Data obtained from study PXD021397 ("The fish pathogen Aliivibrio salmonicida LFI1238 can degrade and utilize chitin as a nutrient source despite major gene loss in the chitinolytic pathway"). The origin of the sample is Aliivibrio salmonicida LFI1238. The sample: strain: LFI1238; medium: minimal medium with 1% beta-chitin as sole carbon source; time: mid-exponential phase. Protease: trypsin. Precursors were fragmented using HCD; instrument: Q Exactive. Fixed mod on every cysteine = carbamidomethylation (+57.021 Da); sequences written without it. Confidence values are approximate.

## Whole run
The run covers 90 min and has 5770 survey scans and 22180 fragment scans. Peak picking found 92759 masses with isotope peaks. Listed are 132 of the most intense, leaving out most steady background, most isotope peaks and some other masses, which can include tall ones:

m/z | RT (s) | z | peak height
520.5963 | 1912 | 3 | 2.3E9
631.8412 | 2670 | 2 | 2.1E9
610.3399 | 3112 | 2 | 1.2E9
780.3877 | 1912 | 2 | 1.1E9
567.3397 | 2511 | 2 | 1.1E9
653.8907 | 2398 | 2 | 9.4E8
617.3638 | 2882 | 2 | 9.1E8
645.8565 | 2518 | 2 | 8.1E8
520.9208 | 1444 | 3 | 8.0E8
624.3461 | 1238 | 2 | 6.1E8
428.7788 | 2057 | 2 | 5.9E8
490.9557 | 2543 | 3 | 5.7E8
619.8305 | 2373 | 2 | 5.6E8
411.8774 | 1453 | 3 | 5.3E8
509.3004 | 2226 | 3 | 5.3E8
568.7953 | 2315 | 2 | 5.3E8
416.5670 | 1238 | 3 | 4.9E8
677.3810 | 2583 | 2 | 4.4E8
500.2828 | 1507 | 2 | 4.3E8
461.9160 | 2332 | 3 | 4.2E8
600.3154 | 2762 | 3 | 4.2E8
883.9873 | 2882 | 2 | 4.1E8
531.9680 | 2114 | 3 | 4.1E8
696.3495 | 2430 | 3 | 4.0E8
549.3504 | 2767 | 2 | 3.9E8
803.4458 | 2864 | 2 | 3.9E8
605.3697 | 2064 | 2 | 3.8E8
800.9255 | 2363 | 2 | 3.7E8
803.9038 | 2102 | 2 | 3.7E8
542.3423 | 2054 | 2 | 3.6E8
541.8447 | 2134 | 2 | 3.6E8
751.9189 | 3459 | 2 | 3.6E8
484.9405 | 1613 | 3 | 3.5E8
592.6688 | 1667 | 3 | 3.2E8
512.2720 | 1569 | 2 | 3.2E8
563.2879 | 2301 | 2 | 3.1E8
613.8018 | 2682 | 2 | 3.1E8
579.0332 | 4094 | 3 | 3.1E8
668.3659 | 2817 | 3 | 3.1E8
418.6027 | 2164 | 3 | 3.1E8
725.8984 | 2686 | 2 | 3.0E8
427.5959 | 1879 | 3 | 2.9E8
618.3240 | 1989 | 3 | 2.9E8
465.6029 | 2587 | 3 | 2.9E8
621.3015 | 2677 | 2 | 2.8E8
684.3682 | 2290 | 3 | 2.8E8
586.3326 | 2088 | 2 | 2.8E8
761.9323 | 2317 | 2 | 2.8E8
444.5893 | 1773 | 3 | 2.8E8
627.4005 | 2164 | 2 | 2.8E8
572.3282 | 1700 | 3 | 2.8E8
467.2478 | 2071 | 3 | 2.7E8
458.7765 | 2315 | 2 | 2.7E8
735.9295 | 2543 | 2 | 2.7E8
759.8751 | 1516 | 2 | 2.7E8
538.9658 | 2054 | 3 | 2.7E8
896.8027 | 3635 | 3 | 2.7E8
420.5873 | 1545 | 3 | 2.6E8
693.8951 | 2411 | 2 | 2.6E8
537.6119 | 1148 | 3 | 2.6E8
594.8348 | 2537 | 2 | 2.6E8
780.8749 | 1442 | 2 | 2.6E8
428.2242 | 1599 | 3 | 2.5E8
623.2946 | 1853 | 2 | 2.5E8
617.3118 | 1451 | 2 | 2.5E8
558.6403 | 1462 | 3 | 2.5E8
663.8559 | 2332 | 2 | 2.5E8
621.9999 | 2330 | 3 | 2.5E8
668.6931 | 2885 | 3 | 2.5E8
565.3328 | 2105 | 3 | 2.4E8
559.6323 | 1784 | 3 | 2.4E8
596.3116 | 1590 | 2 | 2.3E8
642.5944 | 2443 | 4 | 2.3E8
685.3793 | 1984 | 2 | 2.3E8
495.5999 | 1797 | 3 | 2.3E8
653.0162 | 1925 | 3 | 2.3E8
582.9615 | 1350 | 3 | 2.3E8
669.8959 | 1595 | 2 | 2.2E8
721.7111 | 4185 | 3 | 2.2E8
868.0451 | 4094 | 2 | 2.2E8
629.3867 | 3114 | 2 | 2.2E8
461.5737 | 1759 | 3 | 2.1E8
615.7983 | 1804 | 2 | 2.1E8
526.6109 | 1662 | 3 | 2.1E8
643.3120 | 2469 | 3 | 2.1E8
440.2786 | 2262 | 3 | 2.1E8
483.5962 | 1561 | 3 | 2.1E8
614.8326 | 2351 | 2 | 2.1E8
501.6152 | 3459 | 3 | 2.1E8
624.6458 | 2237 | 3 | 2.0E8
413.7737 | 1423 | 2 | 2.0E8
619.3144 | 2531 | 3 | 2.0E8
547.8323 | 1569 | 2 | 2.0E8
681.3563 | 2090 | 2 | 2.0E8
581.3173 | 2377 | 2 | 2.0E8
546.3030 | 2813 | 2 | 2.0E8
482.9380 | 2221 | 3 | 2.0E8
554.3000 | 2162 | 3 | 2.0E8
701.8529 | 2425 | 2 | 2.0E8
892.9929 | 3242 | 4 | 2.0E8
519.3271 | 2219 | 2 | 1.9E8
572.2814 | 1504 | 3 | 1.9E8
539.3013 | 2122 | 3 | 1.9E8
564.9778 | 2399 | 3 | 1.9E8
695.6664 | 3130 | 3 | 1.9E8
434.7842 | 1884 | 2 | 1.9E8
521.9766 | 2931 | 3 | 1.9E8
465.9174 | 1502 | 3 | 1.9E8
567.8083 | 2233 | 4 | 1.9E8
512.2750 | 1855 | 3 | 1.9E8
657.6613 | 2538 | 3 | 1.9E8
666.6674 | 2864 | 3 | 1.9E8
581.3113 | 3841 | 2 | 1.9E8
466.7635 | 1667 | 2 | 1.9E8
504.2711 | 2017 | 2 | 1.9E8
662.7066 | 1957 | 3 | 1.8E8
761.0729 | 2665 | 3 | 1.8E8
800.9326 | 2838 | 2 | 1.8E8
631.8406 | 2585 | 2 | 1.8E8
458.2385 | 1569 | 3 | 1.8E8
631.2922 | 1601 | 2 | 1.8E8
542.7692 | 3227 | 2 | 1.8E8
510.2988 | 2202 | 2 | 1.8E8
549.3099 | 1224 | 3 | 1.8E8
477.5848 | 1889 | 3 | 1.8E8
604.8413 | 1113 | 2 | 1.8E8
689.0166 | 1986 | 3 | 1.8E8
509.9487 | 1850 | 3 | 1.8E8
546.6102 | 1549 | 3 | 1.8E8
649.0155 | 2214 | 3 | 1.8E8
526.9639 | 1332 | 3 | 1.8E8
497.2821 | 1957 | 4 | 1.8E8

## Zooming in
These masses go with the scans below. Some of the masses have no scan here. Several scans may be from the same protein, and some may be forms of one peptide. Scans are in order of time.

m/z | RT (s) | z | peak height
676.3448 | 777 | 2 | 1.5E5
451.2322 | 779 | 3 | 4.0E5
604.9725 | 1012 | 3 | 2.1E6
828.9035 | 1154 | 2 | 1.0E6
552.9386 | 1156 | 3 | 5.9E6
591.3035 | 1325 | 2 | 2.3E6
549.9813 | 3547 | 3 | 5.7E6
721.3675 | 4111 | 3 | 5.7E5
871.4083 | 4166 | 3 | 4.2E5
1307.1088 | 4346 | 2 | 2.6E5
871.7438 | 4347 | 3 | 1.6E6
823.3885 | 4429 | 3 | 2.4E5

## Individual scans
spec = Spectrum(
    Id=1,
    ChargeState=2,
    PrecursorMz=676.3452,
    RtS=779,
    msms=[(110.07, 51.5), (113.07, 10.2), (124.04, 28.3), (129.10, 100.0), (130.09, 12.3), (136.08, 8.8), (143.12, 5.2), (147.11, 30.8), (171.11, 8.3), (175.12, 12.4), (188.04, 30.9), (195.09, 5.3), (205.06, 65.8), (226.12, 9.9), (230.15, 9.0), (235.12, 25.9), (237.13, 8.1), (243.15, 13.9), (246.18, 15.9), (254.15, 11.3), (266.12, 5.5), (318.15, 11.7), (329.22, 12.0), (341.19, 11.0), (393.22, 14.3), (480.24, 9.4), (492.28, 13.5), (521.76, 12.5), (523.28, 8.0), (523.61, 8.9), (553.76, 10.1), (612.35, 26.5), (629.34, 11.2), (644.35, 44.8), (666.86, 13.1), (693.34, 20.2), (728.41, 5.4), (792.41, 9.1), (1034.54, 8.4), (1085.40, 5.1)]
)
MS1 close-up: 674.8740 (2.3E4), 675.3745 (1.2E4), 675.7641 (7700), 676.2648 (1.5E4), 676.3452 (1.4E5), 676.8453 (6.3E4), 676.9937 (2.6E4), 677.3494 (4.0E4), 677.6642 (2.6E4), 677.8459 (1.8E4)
Annotation:
y1 +K	147.11
y2 +V	246.18
y3 +M(ox)	393.22
y5 +HY	693.34
y6 +V	792.41
y8 +NK	1034.54
b2 +GM(ox)	205.06
b3 +I	318.15
b8^2+	480.24
b9^2+ +M(ox)	553.76
y1-H2O	129.10
y1-NH3	130.09
y3-CH4SO	329.22
y4-CH4SO	492.28
y5-CH4SO	629.34
y6-CH4SO	728.41
b3-CH4SO	254.15
p-CH4SO^2+	644.35
immonium H	110.07
immonium Y	136.08
Call: GM(ox)INKVHYM(ox)VK
Estimated confidence: firm
Protein: Large ribosomal subunit protein uL30 (rpmD, B6EPU3)

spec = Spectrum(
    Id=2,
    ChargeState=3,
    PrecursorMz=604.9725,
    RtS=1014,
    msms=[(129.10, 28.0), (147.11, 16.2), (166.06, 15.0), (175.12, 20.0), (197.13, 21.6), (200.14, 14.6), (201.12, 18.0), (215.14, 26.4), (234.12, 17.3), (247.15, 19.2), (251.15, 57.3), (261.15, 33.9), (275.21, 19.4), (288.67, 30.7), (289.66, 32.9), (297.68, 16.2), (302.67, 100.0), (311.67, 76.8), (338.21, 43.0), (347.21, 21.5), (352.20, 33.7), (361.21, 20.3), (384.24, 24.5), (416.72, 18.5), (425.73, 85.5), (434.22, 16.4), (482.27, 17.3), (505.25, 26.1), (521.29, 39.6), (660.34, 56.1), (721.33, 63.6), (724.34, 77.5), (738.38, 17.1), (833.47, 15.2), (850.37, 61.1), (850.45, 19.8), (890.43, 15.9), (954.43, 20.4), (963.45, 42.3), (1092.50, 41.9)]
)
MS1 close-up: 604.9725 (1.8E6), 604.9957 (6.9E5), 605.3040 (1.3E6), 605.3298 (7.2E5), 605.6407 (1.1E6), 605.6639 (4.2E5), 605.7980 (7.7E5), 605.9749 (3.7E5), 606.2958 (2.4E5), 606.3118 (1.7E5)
Annotation:
y1 +R	175.12
y3 +CV	434.22
y4 +A	505.25
y6 +DT	721.33
y7 +E	850.37
y8 +L	963.45
y9 +E	1092.50
b3 +RIN	384.24
b4 +H	521.29
b4^2+	261.15
b5^2+ +T	311.67
b6^2+ +V	361.21
b7 +E	850.45
b7^2+	425.73
b8^2+ +L	482.27
b5-H2O^2+	302.67
b6-H2O^2+	352.20
b7-H2O^2+	416.72
int(TV)	201.12
Call: RINHTVELEDTACVR
Estimated confidence: firm
Protein: Large ribosomal subunit protein uL30 (rpmD, B6EPU3)

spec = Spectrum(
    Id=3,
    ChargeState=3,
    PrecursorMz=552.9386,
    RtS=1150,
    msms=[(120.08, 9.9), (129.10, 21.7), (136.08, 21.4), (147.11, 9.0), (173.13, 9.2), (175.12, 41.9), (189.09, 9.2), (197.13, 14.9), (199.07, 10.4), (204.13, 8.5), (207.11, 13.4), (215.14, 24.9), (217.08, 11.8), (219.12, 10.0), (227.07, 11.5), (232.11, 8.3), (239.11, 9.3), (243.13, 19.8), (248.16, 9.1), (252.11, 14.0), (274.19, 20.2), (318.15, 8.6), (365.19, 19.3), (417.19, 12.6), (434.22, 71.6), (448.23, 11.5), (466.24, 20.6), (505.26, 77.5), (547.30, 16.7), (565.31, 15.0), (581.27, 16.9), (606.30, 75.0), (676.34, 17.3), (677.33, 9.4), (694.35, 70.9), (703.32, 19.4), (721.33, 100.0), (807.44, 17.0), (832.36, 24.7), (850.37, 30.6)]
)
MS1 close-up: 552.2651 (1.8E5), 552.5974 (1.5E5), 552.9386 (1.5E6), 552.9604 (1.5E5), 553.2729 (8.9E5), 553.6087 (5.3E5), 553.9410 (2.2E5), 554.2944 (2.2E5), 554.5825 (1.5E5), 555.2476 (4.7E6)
Compared with scan 2, the neutral mass is about 156.10 Da lighter. The peaks in common include that scan's y1, y3, y4, y6 and y7. Shifted by that mass: that scan's b4 to 365.19 (b3 here), b7 to 694.35 (b6 here).
Annotation:
y1 +R	175.12
y2 +V	274.19
y3 +C	434.22
y4 +A	505.26
y5 +T	606.30
y6 +D	721.33
y7 +E	850.37
b3 +INH	365.19
b4 +T	466.24
b5 +V	565.31
b6 +E	694.35
b7 +L	807.44
y3-NH3	417.19
y6-H2O	703.32
y7-H2O	832.36
b4-H2O	448.23
b5-H2O	547.30
b6-H2O	676.34
b6-NH3	677.33
int(DT-CO)	189.09
int(DT-H2O)	199.07
int(EL-CO)	215.14
int(DT)	217.08
int(HT)	239.11
int(EL)	243.13
int(NH)	252.11
Call: INHTVELEDTACVR
Estimated confidence: firm
Protein: Large ribosomal subunit protein uL30 (rpmD, B6EPU3)

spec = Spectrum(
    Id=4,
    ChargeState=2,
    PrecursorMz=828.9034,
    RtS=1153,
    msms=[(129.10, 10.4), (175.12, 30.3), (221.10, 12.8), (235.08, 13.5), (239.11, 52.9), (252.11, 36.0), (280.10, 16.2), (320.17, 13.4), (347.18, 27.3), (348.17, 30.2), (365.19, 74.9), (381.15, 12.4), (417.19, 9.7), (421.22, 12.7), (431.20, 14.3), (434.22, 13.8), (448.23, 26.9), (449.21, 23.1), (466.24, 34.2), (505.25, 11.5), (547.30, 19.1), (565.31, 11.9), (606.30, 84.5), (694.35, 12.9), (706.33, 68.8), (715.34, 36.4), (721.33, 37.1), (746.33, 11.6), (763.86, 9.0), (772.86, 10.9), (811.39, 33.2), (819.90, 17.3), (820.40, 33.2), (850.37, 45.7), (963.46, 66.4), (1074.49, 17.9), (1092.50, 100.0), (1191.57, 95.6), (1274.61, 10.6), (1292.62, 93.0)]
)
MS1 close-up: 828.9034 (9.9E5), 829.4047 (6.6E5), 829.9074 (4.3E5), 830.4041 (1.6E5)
Same neutral mass as scan 3, at another charge and at about the same time. Shared peaks include scan 3's b5, b6, y1, y3, y4, y5, y6 and y7.
Annotation:
y1 +R	175.12
y3 +CV	434.22
y4 +A	505.25
y5 +T	606.30
y6 +D	721.33
y7 +E	850.37
y8 +L	963.46
y9 +E	1092.50
y10 +V	1191.57
y11 +T	1292.62
y12^2+ +H	715.34
b3 +INH	365.19
b4 +T	466.24
b5 +V	565.31
b6 +E	694.35
y3-NH3	417.19
y9-H2O	1074.49
y11-H2O	1274.61
y12-H2O^2+	706.33
y13-NH3^2+	763.86
b3-H2O	347.18
b3-NH3	348.17
b4-H2O	448.23
b4-NH3	449.21
b5-H2O	547.30
p-H2O^2+	819.90
p-NH3^2+	820.40
int(HT-H2O)	221.10
int(HT)	239.11
int(NH)	252.11
Call: INHTVELEDTACVR
Estimated confidence: firm
Protein: Large ribosomal subunit protein uL30 (rpmD, B6EPU3)

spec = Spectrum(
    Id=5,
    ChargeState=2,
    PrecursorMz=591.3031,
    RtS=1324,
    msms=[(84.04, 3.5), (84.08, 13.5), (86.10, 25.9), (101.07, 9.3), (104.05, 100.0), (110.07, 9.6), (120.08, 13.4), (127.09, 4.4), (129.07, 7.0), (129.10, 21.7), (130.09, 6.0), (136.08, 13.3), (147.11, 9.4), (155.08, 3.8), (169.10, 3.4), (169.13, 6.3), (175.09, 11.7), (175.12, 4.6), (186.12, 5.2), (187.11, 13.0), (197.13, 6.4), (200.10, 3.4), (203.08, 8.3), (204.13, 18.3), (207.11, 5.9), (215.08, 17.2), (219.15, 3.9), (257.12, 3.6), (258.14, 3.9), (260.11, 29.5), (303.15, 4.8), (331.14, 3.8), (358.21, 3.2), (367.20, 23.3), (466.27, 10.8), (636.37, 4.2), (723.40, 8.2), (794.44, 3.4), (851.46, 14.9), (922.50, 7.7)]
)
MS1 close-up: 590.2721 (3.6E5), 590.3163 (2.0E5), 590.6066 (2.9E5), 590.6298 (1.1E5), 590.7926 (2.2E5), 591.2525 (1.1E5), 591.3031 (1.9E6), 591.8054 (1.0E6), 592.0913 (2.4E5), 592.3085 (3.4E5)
Annotation:
y1 +K	147.11
y2 +G	204.13
y3 +Y	367.20
y4 +V	466.27
y6 +GI	636.37
y7 +S	723.40
y8 +A	794.44
y9 +G	851.46
y10 +A	922.50
b2 +GA	129.07
b3 +M	260.11
b4 +A	331.14
y1-H2O	129.10
y1-NH3	130.09
y2-H2O	186.12
y2-NH3	187.11
a2	101.07
a4	303.15
int(AM-CO)	175.09
int(AGA)	200.10
int(AM)	203.08
int(SGI)	258.14
immonium K-NH3	84.08
immonium L/I	86.10
immonium M	104.05
immonium Y	136.08
Call: GAMAGASGIVYGK
Estimated confidence: firm
Protein: Type IV pilus, mannose-sensitive hemagglutinin A (mshA, B6EM80)

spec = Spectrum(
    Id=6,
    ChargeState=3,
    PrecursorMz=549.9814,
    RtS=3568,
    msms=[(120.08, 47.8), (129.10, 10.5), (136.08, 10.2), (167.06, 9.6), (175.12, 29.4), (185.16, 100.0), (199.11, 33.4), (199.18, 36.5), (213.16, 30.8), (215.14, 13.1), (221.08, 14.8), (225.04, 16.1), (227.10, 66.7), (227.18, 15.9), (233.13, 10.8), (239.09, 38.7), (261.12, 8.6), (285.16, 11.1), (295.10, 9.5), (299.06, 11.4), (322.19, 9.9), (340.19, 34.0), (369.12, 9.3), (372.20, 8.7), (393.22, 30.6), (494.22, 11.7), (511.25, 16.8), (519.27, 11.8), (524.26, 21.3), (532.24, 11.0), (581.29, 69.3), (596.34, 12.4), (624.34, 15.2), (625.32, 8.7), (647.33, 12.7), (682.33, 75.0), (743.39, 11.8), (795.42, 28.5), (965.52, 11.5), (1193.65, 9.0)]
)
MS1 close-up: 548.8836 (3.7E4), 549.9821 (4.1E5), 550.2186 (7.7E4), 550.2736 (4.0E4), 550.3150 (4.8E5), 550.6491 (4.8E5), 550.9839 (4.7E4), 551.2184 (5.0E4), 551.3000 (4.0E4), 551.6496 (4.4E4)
Annotation: no ion series assigned
Call: unassigned

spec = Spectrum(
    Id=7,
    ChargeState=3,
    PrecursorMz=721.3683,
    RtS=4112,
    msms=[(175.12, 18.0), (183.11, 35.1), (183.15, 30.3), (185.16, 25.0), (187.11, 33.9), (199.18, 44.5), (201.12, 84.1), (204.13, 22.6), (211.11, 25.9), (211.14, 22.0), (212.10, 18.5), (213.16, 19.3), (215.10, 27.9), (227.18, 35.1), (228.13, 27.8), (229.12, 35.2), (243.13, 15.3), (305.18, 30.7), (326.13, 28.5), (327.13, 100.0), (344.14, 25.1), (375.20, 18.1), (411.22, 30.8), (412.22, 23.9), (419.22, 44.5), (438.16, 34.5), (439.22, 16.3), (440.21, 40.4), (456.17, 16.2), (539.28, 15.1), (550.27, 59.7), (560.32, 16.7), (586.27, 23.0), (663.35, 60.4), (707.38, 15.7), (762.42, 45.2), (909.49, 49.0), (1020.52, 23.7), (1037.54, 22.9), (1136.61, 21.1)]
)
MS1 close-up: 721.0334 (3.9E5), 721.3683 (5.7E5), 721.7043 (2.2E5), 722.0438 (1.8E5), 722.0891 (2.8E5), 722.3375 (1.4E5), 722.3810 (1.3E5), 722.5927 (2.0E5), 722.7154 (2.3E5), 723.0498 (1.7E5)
Annotation:
y2 +GK	204.13
y3 +T	305.18
y4 +N	419.22
y5 +M	550.27
y6 +I	663.35
y7 +V	762.42
y8 +F	909.49
y9 +Q	1037.54
y10 +V	1136.61
b2 +EV	229.12
b3 +D	344.14
b5 +IE	586.27
y2-NH3	187.11
y9-NH3	1020.52
b2-H2O	211.11
b3-H2O	326.13
b4-H2O	439.22
a2	201.12
int(IV-CO)	185.16
int(PN)	212.10
int(IV)	213.16
int(VD)	215.10
int(VQ)	228.13
int(IE)	243.13
int(PND)	327.13
int(VQF)	375.20
int(PNDI)	440.21
int(EPND)	456.17
int(PNDIV)	539.28
Call: EVDIEPNDIVQFVIMNTGK picked at isotope +1
Estimated confidence: firm
Protein: Exported protein (VSAL_II0713, B6ERY3)

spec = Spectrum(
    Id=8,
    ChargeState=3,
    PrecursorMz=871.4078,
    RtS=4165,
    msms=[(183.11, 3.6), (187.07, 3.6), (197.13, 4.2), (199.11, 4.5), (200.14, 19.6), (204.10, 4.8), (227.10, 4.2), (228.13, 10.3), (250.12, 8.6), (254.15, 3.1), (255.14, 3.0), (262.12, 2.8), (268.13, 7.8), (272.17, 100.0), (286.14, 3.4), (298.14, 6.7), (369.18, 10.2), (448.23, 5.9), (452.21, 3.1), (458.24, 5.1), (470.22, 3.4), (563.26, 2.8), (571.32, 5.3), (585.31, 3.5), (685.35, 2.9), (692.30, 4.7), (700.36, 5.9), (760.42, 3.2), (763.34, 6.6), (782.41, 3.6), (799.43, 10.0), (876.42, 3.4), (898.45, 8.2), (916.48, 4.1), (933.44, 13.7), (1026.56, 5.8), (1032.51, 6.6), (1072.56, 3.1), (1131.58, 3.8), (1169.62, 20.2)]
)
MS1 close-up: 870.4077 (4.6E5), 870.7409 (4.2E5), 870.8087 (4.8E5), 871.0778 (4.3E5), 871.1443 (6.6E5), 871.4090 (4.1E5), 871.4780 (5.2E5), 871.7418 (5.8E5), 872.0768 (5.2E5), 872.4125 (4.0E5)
Annotation:
y3 +WSR	448.23
y4 +D	563.26
y5 +E	692.30
y6 +A	763.34
y7 +L	876.42
y8 +G	933.44
y9 +V	1032.51
y10 +V	1131.58
Call: YGYPTADNNGIESVVVGLAEDWSR
Estimated confidence: good
Protein: Type IV pilus, mannose-sensitive hemagglutinin A (mshA, B6EM80)

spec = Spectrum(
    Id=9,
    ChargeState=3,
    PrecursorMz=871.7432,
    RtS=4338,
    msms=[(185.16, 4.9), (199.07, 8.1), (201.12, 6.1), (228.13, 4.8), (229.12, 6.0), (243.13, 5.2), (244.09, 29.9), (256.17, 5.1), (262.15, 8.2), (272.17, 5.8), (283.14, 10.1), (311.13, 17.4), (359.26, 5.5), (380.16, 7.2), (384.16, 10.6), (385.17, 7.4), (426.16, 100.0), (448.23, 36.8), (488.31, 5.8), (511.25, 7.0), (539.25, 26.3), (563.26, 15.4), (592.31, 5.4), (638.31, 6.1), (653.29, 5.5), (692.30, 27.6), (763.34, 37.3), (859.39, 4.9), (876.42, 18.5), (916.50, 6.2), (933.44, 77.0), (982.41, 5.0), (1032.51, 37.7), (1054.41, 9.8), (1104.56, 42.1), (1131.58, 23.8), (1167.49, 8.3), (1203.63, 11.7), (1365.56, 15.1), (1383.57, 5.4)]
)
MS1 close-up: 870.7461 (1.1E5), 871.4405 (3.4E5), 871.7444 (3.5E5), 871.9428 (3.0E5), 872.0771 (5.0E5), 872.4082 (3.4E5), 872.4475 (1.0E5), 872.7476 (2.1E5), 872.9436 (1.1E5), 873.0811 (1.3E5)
Relative to scan 8, this peptide measures about 1.01 Da heavier. Recurring here: scan 8's y3, y4, y5, y6, y7, y8, y9 and y10.
Annotation:
y2 +SR	262.15
y3 +W	448.23
y4 +D	563.26
y5 +E	692.30
y6 +A	763.34
y7 +L	876.42
y8 +G	933.44
y9 +V	1032.51
y10 +V	1131.58
b3 +YGY	384.16
b6 +PTA	653.29
b10	1054.41
b11 +I	1167.49
b13 +ES	1383.57
y7-NH3	859.39
b13-H2O	1365.56
int(IE)	243.13
int(VVG)	256.17
int(PTAD)	385.17
Call: YGYPTADNN(deam)GIESVVVGLAEDWSR
Estimated confidence: fair
Other candidates: YGYPTADN(deam)NGIESVVVGLAEDWSR (speculative)
Protein: Type IV pilus, mannose-sensitive hemagglutinin A (mshA, B6EM80)

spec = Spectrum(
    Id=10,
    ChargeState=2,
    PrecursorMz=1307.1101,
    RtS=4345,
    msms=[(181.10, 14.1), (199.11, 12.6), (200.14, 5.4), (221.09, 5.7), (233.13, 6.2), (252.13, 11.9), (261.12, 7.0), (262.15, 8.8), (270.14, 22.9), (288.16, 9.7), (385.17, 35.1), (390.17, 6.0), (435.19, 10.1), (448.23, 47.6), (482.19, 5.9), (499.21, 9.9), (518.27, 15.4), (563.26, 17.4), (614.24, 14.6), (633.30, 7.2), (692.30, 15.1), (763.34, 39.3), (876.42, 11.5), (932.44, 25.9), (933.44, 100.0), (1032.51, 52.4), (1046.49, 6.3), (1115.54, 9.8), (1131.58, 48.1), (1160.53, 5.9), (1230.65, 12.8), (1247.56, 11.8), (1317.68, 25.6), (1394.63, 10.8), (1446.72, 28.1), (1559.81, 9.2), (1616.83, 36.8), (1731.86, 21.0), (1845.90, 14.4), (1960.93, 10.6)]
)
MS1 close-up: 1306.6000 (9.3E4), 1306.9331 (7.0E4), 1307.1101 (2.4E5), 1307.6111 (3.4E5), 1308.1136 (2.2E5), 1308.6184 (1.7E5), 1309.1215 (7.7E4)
Against scan 8, this peptide measures about 1.00 Da heavier. Shared peaks include that scan's y3, y4, y5, y6, y7, y8, y9 and y10.
Annotation:
y2 +SR	262.15
y3 +W	448.23
y4 +D	563.26
y5 +E	692.30
y6 +A	763.34
y7 +L	876.42
y8 +G	933.44
y9 +V	1032.51
y10 +V	1131.58
y11 +V	1230.65
y12 +S	1317.68
y13 +E	1446.72
y14 +I	1559.81
y15 +G	1616.83
y16 +N(deam)	1731.86
y17 +N	1845.90
y18 +D	1960.93
y21^2+ +PTA	1115.54
b2 +YG	221.09
int(PT-H2O)	181.10
int(PT)	199.11
int(YP-CO)	233.13
int(PTA-H2O)	252.13
int(YP)	261.12
int(PTA)	270.14
int(PTAD)	385.17
int(PTADN)	499.21
int(PTADNN(deam))	614.24
Call: YGYPTADNN(deam)GIESVVVGLAEDWSR
Estimated confidence: firm
Protein: Type IV pilus, mannose-sensitive hemagglutinin A (mshA, B6EM80)

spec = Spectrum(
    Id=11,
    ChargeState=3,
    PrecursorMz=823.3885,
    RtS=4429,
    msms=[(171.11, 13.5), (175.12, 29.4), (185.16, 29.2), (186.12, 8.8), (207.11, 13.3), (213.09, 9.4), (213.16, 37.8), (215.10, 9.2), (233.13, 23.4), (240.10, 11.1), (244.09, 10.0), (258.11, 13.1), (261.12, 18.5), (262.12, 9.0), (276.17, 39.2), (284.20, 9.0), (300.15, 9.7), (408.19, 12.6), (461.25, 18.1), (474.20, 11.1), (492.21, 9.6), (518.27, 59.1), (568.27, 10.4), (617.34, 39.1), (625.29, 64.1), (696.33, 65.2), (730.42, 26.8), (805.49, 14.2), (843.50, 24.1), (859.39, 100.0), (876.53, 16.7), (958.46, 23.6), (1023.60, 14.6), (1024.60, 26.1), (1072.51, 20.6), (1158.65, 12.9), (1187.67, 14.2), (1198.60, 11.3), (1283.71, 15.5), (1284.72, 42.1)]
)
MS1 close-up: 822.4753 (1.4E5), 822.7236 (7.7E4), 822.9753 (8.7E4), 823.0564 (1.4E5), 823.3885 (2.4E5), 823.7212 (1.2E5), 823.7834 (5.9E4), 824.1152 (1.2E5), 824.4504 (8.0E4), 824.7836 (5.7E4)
Annotation: no ion series assigned
Call: none found

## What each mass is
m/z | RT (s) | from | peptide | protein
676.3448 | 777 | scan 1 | GM(ox)INKVHYM(ox)VK | rpmD
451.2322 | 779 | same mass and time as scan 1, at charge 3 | GM(ox)INKVHYM(ox)VK | rpmD
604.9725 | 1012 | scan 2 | RINHTVELEDTACVR | rpmD
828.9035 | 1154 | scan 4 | INHTVELEDTACVR | rpmD
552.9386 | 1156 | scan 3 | INHTVELEDTACVR | rpmD
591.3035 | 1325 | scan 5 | GAMAGASGIVYGK | mshA
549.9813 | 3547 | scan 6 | unknown | -
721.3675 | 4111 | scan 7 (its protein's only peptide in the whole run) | EVDIEPNDIVQFVIMNTGK picked at isotope +1 | Exported protein (B6ERY3) (rests on one peptide)
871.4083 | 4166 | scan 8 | YGYPTADNNGIESVVVGLAEDWSR | mshA
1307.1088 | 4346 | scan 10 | YGYPTADNN(deam)GIESVVVGLAEDWSR | mshA
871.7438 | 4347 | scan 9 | YGYPTADNN(deam)GIESVVVGLAEDWSR (site uncertain) | mshA
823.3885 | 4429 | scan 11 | unknown | -

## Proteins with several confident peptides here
- Scans 1, 2, 3 and 4: 3 peptides of Large ribosomal subunit protein uL30 (rpmD, B6EPU3). These scans cover residues 31-56 of its 59 residues.
- Scans 5, 8, 9 and 10: 2 peptides of Type IV pilus, mannose-sensitive hemagglutinin A (mshA, B6EM80). These scans cover residues 47-59 and 84-107 of its 157 residues.